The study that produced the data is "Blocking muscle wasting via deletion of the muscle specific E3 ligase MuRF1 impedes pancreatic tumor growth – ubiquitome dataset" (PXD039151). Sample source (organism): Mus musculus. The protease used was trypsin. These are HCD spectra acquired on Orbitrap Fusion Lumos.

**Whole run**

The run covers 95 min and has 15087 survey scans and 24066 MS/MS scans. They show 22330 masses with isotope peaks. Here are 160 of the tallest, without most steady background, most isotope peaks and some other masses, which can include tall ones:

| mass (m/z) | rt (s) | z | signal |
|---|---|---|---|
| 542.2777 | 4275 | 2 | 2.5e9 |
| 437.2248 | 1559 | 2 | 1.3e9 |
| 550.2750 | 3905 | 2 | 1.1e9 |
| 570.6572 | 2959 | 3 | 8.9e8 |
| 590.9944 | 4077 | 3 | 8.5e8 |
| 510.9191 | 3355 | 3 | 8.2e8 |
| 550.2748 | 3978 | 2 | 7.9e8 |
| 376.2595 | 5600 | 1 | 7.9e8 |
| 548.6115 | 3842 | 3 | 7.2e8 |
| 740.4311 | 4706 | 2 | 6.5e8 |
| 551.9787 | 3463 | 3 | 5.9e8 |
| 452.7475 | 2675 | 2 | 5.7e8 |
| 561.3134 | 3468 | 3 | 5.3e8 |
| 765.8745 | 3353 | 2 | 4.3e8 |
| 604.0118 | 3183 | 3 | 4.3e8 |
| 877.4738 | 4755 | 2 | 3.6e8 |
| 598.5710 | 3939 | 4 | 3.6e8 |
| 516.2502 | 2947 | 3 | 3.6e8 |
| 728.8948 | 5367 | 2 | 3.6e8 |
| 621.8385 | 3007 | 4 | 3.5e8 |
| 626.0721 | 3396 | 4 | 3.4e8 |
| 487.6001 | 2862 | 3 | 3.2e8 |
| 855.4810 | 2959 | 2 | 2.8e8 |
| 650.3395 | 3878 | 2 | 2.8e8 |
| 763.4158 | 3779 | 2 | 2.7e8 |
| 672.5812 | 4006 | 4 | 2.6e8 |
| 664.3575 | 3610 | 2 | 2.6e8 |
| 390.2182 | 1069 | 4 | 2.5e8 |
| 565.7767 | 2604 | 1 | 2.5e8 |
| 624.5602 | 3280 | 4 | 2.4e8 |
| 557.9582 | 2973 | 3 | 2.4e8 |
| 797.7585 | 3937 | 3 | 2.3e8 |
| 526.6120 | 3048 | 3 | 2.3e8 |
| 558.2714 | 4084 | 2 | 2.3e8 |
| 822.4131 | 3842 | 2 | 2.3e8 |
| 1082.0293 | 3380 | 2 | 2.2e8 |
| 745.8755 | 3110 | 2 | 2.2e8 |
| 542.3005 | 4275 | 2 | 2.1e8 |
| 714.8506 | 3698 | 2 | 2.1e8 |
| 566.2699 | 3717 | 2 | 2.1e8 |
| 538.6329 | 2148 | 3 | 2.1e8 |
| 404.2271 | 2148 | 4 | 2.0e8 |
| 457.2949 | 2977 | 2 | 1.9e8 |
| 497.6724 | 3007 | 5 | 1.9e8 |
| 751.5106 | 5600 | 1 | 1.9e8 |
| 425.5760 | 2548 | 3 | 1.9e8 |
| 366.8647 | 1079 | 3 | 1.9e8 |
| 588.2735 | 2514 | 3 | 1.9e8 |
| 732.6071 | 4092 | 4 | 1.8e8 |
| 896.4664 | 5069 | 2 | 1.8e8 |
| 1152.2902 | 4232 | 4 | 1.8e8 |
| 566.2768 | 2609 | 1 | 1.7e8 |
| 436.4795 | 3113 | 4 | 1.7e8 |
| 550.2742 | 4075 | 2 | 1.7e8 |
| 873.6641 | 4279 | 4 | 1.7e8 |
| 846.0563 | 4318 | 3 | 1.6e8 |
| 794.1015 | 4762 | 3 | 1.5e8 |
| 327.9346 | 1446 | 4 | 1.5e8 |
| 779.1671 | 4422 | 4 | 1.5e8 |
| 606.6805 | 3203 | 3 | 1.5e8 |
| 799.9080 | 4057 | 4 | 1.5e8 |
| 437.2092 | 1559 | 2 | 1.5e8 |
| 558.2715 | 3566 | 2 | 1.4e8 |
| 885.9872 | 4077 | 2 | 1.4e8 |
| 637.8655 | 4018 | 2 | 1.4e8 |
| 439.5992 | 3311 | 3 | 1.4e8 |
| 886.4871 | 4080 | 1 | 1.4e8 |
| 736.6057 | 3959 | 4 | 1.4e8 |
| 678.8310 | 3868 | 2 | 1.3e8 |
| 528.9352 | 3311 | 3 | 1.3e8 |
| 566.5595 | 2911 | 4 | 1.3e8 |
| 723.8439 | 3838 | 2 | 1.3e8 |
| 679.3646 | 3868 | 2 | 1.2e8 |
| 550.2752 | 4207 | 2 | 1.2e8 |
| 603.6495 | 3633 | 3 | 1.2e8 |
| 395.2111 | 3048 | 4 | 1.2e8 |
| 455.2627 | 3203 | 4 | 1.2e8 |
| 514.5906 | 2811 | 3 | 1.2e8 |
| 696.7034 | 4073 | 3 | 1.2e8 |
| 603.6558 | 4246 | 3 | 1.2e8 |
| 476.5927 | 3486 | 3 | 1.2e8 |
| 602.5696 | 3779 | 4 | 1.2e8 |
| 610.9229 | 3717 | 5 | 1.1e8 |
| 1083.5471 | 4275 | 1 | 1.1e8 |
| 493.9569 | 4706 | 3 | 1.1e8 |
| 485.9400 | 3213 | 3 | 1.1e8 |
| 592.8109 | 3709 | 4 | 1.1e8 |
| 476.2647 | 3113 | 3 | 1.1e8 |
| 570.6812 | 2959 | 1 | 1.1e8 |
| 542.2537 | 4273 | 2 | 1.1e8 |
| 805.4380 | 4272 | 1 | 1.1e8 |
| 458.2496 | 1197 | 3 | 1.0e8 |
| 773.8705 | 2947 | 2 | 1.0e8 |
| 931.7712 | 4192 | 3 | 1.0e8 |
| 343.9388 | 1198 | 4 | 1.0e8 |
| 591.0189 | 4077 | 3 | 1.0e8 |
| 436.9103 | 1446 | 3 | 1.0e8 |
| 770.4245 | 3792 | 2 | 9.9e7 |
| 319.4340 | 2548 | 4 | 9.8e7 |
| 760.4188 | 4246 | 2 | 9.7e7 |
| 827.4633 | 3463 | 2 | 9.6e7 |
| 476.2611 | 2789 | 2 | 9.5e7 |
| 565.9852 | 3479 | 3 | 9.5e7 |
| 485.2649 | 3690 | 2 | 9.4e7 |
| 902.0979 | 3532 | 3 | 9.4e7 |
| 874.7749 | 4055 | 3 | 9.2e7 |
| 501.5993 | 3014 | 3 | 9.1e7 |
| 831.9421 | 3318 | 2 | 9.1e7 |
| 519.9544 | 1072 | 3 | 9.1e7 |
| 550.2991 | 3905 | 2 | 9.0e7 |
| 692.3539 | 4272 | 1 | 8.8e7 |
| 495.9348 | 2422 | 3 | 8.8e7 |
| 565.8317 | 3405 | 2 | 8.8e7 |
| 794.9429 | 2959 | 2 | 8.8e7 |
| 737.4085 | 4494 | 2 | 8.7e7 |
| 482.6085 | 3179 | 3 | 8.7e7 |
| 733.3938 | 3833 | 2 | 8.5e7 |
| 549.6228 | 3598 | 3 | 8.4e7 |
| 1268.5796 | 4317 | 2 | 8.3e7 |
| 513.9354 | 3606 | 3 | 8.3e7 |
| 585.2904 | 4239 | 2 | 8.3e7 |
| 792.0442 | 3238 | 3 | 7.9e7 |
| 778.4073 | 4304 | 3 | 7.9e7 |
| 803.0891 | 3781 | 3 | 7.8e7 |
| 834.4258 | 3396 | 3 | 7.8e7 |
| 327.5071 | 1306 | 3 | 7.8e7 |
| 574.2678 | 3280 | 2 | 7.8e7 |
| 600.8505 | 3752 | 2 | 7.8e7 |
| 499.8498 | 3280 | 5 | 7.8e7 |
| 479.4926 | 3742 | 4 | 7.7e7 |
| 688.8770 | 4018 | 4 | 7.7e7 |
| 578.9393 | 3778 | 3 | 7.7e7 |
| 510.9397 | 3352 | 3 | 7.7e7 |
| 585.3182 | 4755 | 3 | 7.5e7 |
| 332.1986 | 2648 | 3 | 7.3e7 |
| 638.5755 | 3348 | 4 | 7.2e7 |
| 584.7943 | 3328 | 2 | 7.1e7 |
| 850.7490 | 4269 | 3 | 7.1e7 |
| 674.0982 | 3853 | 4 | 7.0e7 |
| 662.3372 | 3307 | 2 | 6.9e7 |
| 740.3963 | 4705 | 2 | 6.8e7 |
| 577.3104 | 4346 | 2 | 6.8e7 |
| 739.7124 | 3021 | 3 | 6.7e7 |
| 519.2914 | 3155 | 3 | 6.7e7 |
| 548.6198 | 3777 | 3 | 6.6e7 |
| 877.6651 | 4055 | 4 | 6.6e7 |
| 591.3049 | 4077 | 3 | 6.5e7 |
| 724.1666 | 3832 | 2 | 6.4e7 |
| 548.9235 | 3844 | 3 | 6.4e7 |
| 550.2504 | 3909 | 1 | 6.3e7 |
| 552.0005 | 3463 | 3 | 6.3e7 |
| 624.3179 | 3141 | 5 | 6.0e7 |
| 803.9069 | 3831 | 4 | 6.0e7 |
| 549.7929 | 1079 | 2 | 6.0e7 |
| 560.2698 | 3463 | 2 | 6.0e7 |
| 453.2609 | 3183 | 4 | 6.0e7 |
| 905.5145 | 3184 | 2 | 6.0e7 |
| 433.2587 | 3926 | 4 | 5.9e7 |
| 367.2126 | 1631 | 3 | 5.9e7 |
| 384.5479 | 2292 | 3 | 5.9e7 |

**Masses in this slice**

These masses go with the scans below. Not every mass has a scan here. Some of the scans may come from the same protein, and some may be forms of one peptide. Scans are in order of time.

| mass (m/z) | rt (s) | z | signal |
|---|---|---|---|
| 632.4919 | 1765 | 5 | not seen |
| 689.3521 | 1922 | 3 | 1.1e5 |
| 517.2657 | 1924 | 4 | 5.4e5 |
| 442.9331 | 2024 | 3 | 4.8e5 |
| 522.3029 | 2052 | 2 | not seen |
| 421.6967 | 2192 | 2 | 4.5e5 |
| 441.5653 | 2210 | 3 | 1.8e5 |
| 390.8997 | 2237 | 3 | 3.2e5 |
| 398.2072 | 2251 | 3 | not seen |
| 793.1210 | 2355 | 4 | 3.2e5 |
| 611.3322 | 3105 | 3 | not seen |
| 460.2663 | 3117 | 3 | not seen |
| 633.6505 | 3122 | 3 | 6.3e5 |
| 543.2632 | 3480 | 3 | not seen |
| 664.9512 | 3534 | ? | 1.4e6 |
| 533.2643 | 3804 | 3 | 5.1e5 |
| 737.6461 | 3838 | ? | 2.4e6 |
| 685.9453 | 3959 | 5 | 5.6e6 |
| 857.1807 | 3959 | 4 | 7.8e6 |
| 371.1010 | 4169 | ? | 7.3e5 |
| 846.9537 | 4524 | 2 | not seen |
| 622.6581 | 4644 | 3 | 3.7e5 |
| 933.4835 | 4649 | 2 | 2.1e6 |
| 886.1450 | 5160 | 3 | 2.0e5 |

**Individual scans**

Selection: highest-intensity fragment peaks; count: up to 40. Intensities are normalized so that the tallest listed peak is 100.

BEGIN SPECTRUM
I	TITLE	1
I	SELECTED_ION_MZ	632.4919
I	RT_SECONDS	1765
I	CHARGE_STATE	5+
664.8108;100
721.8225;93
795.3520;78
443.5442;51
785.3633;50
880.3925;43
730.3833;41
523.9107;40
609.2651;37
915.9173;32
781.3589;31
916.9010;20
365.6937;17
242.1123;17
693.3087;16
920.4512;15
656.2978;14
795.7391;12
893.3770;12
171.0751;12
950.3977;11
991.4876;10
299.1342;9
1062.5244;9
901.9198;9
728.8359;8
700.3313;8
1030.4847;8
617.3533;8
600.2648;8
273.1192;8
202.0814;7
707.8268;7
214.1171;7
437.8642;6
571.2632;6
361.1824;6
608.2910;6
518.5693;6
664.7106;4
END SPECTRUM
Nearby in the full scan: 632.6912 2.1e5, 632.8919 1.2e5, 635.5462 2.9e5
Putative peptide: GGP[+15.9949]GERGEHGPP[+15.9949]GPAGFP[+15.9949]GAP[+15.9949]GQNGEP[+15.9949]GAKGER
Confidence: outside chance
Ions assigned: int(GP[+15.9949]) (171.0751); int(P[+15.9949]GA) (242.1123); int(P[+15.9949]GQ) (299.1342); y3 (361.1824); y7²⁺ (365.6937); y13³⁺ (443.5442); y16³⁺ (523.9107); y11-NH3²⁺ (571.2632); b13-H2O²⁺ (600.2648); y12²⁺ (608.2910); b13²⁺ (609.2651); y13-NH3²⁺ (656.2978); y13²⁺ (664.8108); b15²⁺ (693.3087); y14²⁺ (700.3313); b16²⁺ (721.8225); y15²⁺ (728.8359); y7 (730.3833); y16²⁺ (785.3633); b17²⁺ (795.3520); b19²⁺ (880.3925); b9 (893.3770); b20²⁺ (915.9173); b10 (950.3977); y10 (1030.4847)

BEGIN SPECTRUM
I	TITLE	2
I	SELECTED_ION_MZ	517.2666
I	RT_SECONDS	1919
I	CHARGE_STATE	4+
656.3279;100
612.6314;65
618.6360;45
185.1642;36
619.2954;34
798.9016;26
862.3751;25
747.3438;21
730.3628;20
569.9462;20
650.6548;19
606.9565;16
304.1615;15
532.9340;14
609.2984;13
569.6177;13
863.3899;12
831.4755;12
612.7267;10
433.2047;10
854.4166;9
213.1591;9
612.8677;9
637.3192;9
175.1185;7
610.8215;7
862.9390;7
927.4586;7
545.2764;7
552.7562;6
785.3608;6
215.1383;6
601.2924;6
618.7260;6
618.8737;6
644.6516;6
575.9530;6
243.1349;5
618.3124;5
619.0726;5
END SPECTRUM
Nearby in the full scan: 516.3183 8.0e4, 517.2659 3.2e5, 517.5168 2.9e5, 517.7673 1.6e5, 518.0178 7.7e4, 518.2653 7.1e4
Putative peptide: VLEQHK[+114.0429]LNKDQWEER
Confidence: probable
Other possibilities: VLEQHKLNK[+114.0429]DQWEER (outside chance)
Ions assigned, assuming the first: y1 (175.1185); a2 (185.1642); b2 (213.1591); int(LE-CO) (215.1383); int(LE) (243.1349); y2 (304.1615); y3 (433.2047); y11³⁺ (532.9340); b12³⁺ (545.2764); y8²⁺ (552.7562); y9²⁺ (609.2984); y13³⁺ (618.6360); y14³⁺ (656.3279); y10²⁺ (730.3628); y5 (747.3438); y11²⁺ (798.9016); y12-NH3²⁺ (854.4166); y6 (862.3751); y12²⁺ (862.9390); y13²⁺ (927.4586)

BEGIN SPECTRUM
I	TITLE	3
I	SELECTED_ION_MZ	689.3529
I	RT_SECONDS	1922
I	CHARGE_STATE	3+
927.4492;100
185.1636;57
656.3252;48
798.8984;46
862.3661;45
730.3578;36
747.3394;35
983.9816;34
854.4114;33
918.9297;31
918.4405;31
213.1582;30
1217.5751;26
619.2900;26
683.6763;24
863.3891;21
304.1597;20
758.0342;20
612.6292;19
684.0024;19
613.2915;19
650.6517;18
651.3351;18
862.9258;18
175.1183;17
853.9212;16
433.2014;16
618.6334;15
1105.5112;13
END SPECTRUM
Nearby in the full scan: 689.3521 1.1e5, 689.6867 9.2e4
The same neutral mass as scan 2, in a different charge state and at about the same time. The peaks in common include that scan's y5, y6, y10²⁺, y11²⁺, y12²⁺, y13²⁺, y13³⁺ and y14³⁺.
Putative peptide: VLEQHK[+114.0429]LNKDQWEER
Confidence: probable
Other possibilities: VLEQHKLNK[+114.0429]DQWEER (outside chance)
Ions assigned, assuming the first: y1 (175.1183); a2 (185.1636); b2 (213.1582); y2 (304.1597); y3 (433.2014); y13³⁺ (618.6334); y4 (619.2900); y14³⁺ (656.3252); precursor-NH3³⁺ (683.6763); y10²⁺ (730.3578); y5 (747.3394); y11²⁺ (798.8984); y12-H2O²⁺ (853.9212); y12-NH3²⁺ (854.4114); y6 (862.3661); y12²⁺ (862.9258); y13-H2O²⁺ (918.4405); y13-NH3²⁺ (918.9297); y13²⁺ (927.4492); y14²⁺ (983.9816); y9 (1217.5751)

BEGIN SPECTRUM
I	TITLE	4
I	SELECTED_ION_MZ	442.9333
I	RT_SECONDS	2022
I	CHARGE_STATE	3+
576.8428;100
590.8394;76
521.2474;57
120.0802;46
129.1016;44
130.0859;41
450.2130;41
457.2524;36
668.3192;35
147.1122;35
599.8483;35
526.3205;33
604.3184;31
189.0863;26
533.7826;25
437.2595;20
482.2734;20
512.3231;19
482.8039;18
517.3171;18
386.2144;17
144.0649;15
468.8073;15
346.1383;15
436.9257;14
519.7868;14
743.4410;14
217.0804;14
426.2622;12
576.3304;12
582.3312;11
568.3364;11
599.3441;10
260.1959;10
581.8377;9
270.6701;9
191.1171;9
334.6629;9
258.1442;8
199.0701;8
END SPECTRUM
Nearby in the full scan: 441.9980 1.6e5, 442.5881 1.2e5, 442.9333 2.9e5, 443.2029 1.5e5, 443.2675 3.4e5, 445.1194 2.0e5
Putative peptide: RLNRPLTLSEK
Confidence: probable
Ions assigned: y1-H2O (129.1016); y1-NH3 (130.0859); y1 (147.1122); int(SE-CO) (189.0863); int(SE-H2O) (199.0701); int(SE) (217.0804); y2-H2O (258.1442); b4²⁺ (270.6701); b7²⁺ (426.2622); precursor-H2O³⁺ (436.9257); precursor-NH3³⁺ (437.2595); b8²⁺ (482.8039); b9-H2O²⁺ (517.3171); b9²⁺ (526.3205); y10-H2O²⁺ (576.8428); b10-H2O²⁺ (581.8377); b10-NH3²⁺ (582.3312); b10²⁺ (590.8394)

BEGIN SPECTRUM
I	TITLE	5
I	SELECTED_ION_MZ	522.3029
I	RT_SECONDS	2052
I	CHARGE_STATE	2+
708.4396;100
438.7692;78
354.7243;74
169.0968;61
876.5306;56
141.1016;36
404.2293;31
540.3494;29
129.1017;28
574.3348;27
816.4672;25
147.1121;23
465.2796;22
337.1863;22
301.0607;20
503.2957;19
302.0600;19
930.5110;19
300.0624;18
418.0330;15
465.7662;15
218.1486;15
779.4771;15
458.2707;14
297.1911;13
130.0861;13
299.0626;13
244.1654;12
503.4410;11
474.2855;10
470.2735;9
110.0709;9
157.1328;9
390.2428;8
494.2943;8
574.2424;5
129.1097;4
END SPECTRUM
Putative peptide: LNK[+114.0429]AVWAK
Confidence: secure
Ions assigned: y1-H2O (129.1017); y1-NH3 (130.0861); y1 (147.1121); y2 (218.1486); y3 (404.2293); y7²⁺ (465.7662); b3 (470.2735); y4 (503.2957); y5 (574.3348); y6 (816.4672); y7 (930.5110)

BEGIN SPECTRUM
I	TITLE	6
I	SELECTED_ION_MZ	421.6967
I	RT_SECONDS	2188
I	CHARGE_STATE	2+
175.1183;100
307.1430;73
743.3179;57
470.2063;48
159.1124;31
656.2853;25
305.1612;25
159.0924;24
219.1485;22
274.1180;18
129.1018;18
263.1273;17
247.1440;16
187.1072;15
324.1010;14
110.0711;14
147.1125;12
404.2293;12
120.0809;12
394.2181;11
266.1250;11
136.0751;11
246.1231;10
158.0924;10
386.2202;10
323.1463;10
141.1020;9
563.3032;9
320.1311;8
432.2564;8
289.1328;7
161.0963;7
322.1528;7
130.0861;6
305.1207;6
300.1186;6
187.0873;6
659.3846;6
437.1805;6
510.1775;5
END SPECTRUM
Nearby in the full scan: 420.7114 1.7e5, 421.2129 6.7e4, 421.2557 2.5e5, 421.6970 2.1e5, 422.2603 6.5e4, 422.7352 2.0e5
Putative peptide: no reliable match

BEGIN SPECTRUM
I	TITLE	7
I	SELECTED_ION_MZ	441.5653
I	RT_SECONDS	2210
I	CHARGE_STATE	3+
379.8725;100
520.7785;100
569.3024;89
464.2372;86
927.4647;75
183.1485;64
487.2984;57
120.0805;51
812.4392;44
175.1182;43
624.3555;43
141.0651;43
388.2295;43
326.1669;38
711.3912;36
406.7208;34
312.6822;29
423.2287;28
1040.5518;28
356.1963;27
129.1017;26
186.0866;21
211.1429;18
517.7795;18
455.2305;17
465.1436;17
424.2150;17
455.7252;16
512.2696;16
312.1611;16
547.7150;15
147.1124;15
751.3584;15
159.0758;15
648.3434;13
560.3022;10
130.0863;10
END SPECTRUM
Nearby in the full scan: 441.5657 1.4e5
Putative peptide: GGAPLDTSHVNVR
Confidence: favoured
Ions assigned: y1 (175.1182); int(PL-CO) (183.1485); b3 (186.0866); int(PL) (211.1429); y5²⁺ (312.6822); y6²⁺ (356.1963); y10³⁺ (379.8725); y3 (388.2295); y7²⁺ (406.7208); y8-H2O²⁺ (455.2305); y8-NH3²⁺ (455.7252); y8²⁺ (464.2372); y4 (487.2984); y9-NH3²⁺ (512.2696); y9²⁺ (520.7785); y10-H2O²⁺ (560.3022); y10²⁺ (569.3024); y5 (624.3555); y6 (711.3912); y7 (812.4392); y8 (927.4647); y9 (1040.5518)

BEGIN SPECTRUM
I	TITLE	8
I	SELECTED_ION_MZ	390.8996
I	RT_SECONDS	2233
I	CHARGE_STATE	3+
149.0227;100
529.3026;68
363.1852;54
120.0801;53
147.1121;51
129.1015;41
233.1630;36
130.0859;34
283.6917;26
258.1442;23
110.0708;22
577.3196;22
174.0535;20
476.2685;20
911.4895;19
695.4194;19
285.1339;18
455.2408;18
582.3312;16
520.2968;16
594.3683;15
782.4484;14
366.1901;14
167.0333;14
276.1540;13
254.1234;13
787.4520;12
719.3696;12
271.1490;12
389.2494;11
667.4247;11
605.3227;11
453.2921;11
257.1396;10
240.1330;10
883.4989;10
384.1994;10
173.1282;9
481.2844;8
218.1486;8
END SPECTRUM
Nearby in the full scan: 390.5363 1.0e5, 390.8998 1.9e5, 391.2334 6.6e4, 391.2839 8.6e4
Putative peptide: LNRPLTLSEK
Confidence: secure
Ions assigned: y1-H2O (129.1015); y1-NH3 (130.0859); y1 (147.1121); y2-H2O (258.1442); y2 (276.1540); y3 (363.1852); a4 (453.2921); y4 (476.2685); b4 (481.2844); y9-H2O²⁺ (520.2968); y9²⁺ (529.3026); y5 (577.3196); b5 (594.3683); a6 (667.4247); b6 (695.4194); y7 (787.4520)

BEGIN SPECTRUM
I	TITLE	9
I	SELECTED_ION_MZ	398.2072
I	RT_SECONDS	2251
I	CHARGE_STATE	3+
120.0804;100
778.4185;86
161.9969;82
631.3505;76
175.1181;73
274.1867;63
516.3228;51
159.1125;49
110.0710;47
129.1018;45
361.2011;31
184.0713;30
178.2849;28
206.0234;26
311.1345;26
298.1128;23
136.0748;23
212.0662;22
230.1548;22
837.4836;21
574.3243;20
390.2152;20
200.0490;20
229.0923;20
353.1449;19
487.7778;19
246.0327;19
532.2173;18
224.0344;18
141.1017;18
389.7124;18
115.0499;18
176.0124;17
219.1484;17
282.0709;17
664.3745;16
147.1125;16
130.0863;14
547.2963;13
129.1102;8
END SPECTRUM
Putative peptide: NNSVFDK[+114.0429]VR
Confidence: secure
Ions assigned: immonium F (120.0804); y1 (175.1181); b2-NH3 (212.0662); b2 (229.0923); y2 (274.1867); b3-H2O (298.1128); y5²⁺ (389.7124); y3 (516.3228); y4 (631.3505); y5 (778.4185)

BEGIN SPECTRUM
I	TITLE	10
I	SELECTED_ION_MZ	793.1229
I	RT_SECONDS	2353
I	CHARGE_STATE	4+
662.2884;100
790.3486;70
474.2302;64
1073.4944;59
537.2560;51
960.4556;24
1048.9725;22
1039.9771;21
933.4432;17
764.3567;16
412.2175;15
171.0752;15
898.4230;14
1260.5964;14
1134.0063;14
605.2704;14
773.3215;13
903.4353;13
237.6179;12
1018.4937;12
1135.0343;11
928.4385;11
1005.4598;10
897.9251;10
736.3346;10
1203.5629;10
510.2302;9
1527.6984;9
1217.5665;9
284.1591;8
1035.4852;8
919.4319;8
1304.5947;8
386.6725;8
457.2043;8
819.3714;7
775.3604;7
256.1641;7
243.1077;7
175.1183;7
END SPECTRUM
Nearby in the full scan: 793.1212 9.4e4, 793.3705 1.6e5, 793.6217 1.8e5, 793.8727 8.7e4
Putative peptide: GGAGPP[+15.9949]GPEGGKGPAGPP[+15.9949]GP[+15.9949]PGASGSP[+15.9949]GLQGMP[+15.9949]GER
Confidence: outside chance
Other possibilities: GGAGPP[+15.9949]GPEGGKGPAGP[+15.9949]PGPP[+15.9949]GASGSP[+15.9949]GLQGMP[+15.9949]GER (outside chance)
Ions assigned, assuming the first: int(P[+15.9949]G) (171.0752); y1 (175.1183); y4²⁺ (237.6179); b4 (243.1077); int(P[+15.9949]GL) (284.1591); y7-H2O²⁺ (386.6725); int(P[+15.9949]GLQ) (412.2175); y4-NH3 (457.2043); y4 (474.2302); b7 (510.2302); y10²⁺ (537.2560); y5 (605.2704); y6 (662.2884); b9 (736.3346); b19²⁺ (764.3567); y7-NH3 (773.3215); y7 (790.3486); b22²⁺ (897.9251); b22²⁺ 13C (898.4230); y8 (903.4353); b23²⁺ (933.4432); y9 (960.4556); b25²⁺ (1005.4598); b13 (1035.4852); b26-H2O²⁺ (1039.9771); b26²⁺ (1048.9725); y10 (1073.4944); b28²⁺ (1134.0063); b15 (1203.5629); y12 (1217.5665); b16 (1260.5964); y13 (1304.5947); b19 (1527.6984)

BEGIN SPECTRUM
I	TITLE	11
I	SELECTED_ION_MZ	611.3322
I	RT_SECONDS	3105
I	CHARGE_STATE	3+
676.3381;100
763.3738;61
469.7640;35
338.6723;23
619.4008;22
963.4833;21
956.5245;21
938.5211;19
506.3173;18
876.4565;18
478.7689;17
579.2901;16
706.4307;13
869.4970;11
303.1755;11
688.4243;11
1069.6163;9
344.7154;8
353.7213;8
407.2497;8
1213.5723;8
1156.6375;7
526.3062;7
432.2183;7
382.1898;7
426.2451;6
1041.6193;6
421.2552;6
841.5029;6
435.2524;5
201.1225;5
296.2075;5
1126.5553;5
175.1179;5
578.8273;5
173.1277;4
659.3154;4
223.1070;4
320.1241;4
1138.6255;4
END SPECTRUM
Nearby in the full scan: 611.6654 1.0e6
Putative peptide: IRHVISYSLSPFEQR
Confidence: secure
Ions assigned: int(IS-CO) (173.1277); y1 (175.1179); int(IS) (201.1225); y2 (303.1755); y5²⁺ (338.6723); b6-H2O²⁺ (344.7154); b6²⁺ (353.7213); y6²⁺ (382.1898); b3 (407.2497); b7-H2O²⁺ (426.2451); y3 (432.2183); b7²⁺ (435.2524); b8-H2O²⁺ (469.7640); b8²⁺ (478.7689); b4 (506.3173); b9-H2O²⁺ (526.3062); b10²⁺ (578.8273); y4 (579.2901); b5 (619.4008); y5-NH3 (659.3154); y5 (676.3381); b6-H2O (688.4243); b6 (706.4307); y6 (763.3738); a7 (841.5029); b7 (869.4970); y7 (876.4565); b8-H2O (938.5211); b8 (956.5245); y8 (963.4833); a9 (1041.6193); b9 (1069.6163); y9 (1126.5553); b10-H2O (1138.6255); b10 (1156.6375); y10 (1213.5723)

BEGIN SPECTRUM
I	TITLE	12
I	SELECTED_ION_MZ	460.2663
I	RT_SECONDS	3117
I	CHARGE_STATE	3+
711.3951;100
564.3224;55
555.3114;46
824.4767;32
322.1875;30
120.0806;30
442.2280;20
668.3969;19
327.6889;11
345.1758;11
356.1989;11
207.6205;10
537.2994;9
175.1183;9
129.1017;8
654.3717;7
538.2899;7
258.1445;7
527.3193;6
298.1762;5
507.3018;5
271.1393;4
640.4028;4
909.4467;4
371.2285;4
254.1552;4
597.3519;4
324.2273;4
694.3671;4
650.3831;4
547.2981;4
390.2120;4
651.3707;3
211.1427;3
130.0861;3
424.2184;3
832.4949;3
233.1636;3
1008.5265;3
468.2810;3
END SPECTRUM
Putative peptide: KESPLLFK[+114.0429]FR
Confidence: secure
Ions assigned: immonium F (120.0806); y1 (175.1183); int(PL) (211.1427); b2 (258.1445); int(SPL) (298.1762); y2 (322.1875); int(PLL) (324.2273); b3 (345.1758); y4²⁺ (356.1989); int(FK[+114.0429]) (390.2120); b4-H2O (424.2184); b4 (442.2280); a5 (527.3193); b5-H2O (537.2994); b5-NH3 (538.2899); y3-NH3 (547.2981); b5 (555.3114); y3 (564.3224); a6 (640.4028); b6-H2O (650.3831); b6-NH3 (651.3707); b6 (668.3969); y4-NH3 (694.3671); y4 (711.3951); y5 (824.4767)

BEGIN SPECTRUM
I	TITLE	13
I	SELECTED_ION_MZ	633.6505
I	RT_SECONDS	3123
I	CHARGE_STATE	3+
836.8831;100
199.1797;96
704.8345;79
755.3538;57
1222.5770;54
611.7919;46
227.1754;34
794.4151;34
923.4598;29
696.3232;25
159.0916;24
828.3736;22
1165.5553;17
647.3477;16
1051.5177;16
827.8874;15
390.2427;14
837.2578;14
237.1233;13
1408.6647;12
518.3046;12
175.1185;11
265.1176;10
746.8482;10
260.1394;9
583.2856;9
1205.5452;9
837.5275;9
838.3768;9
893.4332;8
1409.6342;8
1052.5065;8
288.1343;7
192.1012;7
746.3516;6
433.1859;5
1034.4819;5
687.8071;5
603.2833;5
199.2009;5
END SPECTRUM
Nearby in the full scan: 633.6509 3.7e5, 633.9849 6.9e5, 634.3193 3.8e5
Putative peptide: LIYTWGNQEFEQSKR
Confidence: secure
Ions assigned: immonium W (159.0916); y1 (175.1185); a2 (199.1797); b2 (227.1754); int(YT-CO) (237.1233); int(TW-CO) (260.1394); int(YT) (265.1176); int(TW) (288.1343); b3 (390.2427); y4 (518.3046); y9²⁺ (583.2856); y10-NH3²⁺ (603.2833); y10²⁺ (611.7919); y5 (647.3477); y11-NH3²⁺ (696.3232); y11²⁺ (704.8345); y12-H2O²⁺ (746.3516); y12-NH3²⁺ (746.8482); y12²⁺ (755.3538); y6 (794.4151); y13-H2O²⁺ (827.8874); y13-NH3²⁺ (828.3736); y13²⁺ (836.8831); y14²⁺ (893.4332); y7 (923.4598); y8-NH3 (1034.4819); y8 (1051.5177); y9 (1165.5553); y10-NH3 (1205.5452); y10 (1222.5770); y11 (1408.6647)

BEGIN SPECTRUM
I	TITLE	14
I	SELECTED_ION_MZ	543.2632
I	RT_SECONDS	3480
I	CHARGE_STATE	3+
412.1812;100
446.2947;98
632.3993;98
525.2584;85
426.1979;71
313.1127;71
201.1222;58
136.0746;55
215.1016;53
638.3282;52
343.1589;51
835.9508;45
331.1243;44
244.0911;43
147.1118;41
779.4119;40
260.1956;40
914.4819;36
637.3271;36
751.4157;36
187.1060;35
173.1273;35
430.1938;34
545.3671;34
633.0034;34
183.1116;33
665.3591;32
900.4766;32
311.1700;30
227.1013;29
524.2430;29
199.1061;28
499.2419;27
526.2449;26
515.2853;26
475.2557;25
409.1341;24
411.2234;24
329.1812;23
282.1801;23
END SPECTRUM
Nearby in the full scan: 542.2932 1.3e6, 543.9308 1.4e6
Putative peptide: unknown

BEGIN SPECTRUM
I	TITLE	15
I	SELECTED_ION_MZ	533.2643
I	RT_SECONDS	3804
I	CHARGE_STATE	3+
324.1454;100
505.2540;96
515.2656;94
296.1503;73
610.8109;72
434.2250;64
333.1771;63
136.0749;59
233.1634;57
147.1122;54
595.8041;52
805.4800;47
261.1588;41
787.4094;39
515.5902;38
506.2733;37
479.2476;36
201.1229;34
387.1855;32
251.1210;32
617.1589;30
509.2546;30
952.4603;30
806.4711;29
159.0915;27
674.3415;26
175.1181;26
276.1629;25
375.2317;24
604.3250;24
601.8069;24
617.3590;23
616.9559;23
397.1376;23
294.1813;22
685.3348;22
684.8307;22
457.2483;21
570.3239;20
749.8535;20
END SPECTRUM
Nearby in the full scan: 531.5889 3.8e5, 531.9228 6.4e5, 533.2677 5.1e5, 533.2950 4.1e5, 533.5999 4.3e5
Putative peptide: unassigned

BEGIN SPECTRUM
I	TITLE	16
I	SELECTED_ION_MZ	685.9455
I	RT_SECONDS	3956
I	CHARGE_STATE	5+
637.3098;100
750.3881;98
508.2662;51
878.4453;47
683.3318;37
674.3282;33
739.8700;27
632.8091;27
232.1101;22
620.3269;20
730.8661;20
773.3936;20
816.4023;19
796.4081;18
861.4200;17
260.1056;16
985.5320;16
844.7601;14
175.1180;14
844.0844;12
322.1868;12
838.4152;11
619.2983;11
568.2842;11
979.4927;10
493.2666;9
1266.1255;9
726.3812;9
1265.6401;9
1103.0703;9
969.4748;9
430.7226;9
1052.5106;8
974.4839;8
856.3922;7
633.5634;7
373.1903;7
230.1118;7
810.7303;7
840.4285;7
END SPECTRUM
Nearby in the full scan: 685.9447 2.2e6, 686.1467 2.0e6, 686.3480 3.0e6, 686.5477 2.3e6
Putative peptide: C[+57.0215]VIKHPNGTQETILLNHTFNETQIEWFR
Confidence: secure
Ions assigned: y1 (175.1180); int(TQ) (230.1118); a2 (232.1101); b2 (260.1056); y2 (322.1868); b3 (373.1903); y6-H2O²⁺ (430.7226); y3 (508.2662); b10²⁺ (568.2842); y4-H2O (619.2983); b5-H2O (620.3269); b11²⁺ (632.8091); y4 (637.3098); b12-H2O²⁺ (674.3282); b12²⁺ (683.3318); b13-H2O²⁺ (730.8661); b13²⁺ (739.8700); y5 (750.3881); b20³⁺ (773.3936); b14²⁺ (796.4081); b21³⁺ (816.4023); y6 (878.4453); y15²⁺ (974.4839); y7 (979.4927); b22-H2O²⁺ (1265.6401); b22-NH3²⁺ (1266.1255)

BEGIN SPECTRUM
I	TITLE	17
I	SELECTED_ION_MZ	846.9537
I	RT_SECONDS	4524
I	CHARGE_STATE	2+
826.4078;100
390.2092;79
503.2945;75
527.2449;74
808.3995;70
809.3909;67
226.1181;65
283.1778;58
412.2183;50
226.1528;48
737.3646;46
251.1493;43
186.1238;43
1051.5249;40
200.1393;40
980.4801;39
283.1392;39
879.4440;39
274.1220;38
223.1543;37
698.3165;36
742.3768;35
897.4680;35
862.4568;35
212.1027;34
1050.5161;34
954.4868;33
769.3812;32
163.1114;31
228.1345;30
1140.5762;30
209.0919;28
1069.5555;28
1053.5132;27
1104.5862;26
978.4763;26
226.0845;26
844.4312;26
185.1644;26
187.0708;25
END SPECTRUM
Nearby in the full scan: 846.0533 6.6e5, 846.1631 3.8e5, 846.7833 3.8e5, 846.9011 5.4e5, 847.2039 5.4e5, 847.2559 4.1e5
Putative peptide: unknown

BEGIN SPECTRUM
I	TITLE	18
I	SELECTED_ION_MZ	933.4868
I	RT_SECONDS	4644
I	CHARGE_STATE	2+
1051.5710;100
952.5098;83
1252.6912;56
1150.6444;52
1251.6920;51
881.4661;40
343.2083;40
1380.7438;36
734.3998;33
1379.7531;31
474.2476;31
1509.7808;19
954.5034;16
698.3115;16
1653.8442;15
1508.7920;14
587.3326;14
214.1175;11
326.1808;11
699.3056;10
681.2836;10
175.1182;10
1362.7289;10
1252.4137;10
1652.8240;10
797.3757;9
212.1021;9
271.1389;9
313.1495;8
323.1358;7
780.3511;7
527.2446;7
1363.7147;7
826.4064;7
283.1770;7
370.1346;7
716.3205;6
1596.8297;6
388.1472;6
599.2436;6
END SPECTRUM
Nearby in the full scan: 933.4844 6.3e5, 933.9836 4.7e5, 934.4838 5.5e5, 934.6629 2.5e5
Putative peptide: VNGSEQTVVAFFIMPAR
Confidence: secure
Ions assigned: y1 (175.1182); b2 (214.1175); b3 (271.1389); y3-NH3 (326.1808); y3 (343.2083); int(NGSE) (388.1472); y4 (474.2476); y5 (587.3326); b7-H2O (698.3115); b7 (716.3205); y6 (734.3998); b8-H2O (797.3757); y7 (881.4661); y8 (952.5098); y9 (1051.5710); y10 (1150.6444); y11 (1251.6920); y11 13C (1252.6912); y12-NH3 (1362.7289); y12 (1379.7531); y13 (1508.7920); y15 (1652.8240)

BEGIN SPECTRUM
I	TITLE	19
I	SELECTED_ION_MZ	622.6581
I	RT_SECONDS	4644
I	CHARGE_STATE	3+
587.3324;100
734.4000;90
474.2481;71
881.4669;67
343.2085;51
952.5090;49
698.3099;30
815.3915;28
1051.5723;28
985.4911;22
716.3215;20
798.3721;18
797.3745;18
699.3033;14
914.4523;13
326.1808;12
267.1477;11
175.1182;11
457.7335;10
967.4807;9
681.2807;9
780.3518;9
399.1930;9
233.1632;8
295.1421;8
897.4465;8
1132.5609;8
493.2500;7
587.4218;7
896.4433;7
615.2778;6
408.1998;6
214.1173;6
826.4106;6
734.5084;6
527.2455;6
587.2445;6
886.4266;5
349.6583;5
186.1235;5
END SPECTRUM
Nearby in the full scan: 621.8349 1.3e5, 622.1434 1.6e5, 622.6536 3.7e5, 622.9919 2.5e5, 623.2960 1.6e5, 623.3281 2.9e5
The same neutral mass as scan 18, at another charge and at about the same time. Shared peaks include that scan's y1, y3, y4, y5, y6, y7, y8 and y9.
Putative peptide: VNGSEQTVVAFFIMPAR
Confidence: secure
Ions assigned: y1 (175.1182); a2 (186.1235); b2 (214.1173); int(FF-CO) (267.1477); int(FF) (295.1421); y3-NH3 (326.1808); y3 (343.2085); y4 (474.2481); y5 (587.3324); b6 (615.2778); b7-H2O (698.3099); b7 (716.3215); y6 (734.4000); b8-H2O (797.3745); b8-H2O 13C (798.3721); b8 (815.3915); y7 (881.4669); b9-H2O (896.4433); b9 (914.4523); y8 (952.5090); b10-H2O (967.4807); b10 (985.4911); y9 (1051.5723); b11 (1132.5609)

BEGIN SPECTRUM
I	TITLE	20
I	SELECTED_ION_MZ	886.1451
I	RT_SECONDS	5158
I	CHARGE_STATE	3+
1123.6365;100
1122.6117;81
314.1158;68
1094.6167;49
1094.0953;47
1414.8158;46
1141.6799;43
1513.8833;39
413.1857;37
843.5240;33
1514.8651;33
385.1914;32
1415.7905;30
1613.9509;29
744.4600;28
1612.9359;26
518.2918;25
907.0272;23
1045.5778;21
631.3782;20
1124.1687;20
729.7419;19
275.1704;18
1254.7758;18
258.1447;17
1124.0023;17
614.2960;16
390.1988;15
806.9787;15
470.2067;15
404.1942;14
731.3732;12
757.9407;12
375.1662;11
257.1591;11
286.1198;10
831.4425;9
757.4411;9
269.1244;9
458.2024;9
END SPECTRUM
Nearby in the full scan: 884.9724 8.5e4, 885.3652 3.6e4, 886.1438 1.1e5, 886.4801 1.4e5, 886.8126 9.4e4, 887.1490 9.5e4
Putative peptide: C[+39.9949]VAVGPGGYTVVVC[+57.0215]IGQIVLLKDQK
Confidence: favoured
Ions assigned: y2-H2O (257.1591); y2-NH3 (258.1447); int(GPGG) (269.1244); y2 (275.1704); a3 (286.1198); b3 (314.1158); int(PGGY) (375.1662); a4 (385.1914); y3 (390.1988); b4 (413.1857); b5 (470.2067); y4 (518.2918); y5 (631.3782); y6 (744.4600); y13²⁺ (757.4411); y13²⁺ 13C (757.9407); y14²⁺ (806.9787); y7 (843.5240); y16²⁺ (907.0272); y19²⁺ (1045.5778); y20²⁺ (1094.0953); y21²⁺ (1122.6117); y10 (1141.6799); y11 (1254.7758); y12 (1414.8158); y13 (1513.8833); y14 (1612.9359); y14 13C (1613.9509)

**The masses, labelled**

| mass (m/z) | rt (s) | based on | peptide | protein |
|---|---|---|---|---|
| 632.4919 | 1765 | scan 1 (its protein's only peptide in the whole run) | GGP[+15.9949]GERGEHGPP[+15.9949]GPAGFP[+15.9949]GAP[+15.9949]GQNGEP[+15.9949]GAKGER (only a guess) | Col3a1, if the peptide is right (rests on one peptide) |
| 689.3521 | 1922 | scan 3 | VLEQHK[+114.0429]LNKDQWEER (site uncertain) | Msn |
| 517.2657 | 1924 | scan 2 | VLEQHK[+114.0429]LNKDQWEER (site uncertain) | Msn |
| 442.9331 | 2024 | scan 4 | RLNRPLTLSEK | Aco2 |
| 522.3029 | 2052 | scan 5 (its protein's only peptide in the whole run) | LNK[+114.0429]AVWAK | Rpl31 (rests on one peptide) |
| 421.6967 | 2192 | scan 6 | no label | - |
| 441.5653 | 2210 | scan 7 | GGAPLDTSHVNVR (uncertain) | - |
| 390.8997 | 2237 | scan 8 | LNRPLTLSEK | Aco2 |
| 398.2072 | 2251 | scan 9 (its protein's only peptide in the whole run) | NNSVFDK[+114.0429]VR | Wwp1 (rests on one peptide) |
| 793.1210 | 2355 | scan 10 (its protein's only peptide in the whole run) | GGAGPP[+15.9949]GPEGGKGPAGPP[+15.9949]GP[+15.9949]PGASGSP[+15.9949]GLQGMP[+15.9949]GER (only a guess) | Col3a1, if the peptide is right (rests on one peptide) |
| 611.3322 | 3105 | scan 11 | IRHVISYSLSPFEQR | Uqcrq |
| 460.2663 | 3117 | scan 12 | KESPLLFK[+114.0429]FR | Msn |
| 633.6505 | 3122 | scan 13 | LIYTWGNQEFEQSKR | Uqcrq |
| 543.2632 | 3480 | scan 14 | no label | - |
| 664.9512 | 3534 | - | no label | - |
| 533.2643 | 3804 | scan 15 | no label | - |
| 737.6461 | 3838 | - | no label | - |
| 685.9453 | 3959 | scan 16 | C[+57.0215]VIKHPNGTQETILLNHTFNETQIEWFR | Aco2 |
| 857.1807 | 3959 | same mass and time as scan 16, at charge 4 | C[+57.0215]VIKHPNGTQETILLNHTFNETQIEWFR | Aco2 |
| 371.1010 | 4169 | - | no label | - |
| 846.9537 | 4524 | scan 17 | no label | - |
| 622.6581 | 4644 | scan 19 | VNGSEQTVVAFFIMPAR | Gys1 |
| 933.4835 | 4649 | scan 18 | VNGSEQTVVAFFIMPAR | Gys1 |
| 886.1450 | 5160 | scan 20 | C[+39.9949]VAVGPGGYTVVVC[+57.0215]IGQIVLLKDQK (uncertain) | Wdr1, if the peptide is right |

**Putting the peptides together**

- Scans 2, 3 and 12: 2 peptides of Moesin (Msn, P26041). These scans cover residues 72-81 and 157-171 of its 577 residues.
- Scans 4, 8 and 16: 3 peptides of Aconitate hydratase, mitochondrial (Aco2, Q99KI0). These scans cover residues 58-68 and 740-767 of its 780 residues.
- Scans 11 and 13: 2 peptides of Cytochrome b-c1 complex subunit 8 (Uqcrq, Q9CQ69). These scans cover residues 11-25 and 58-72 of its 82 residues.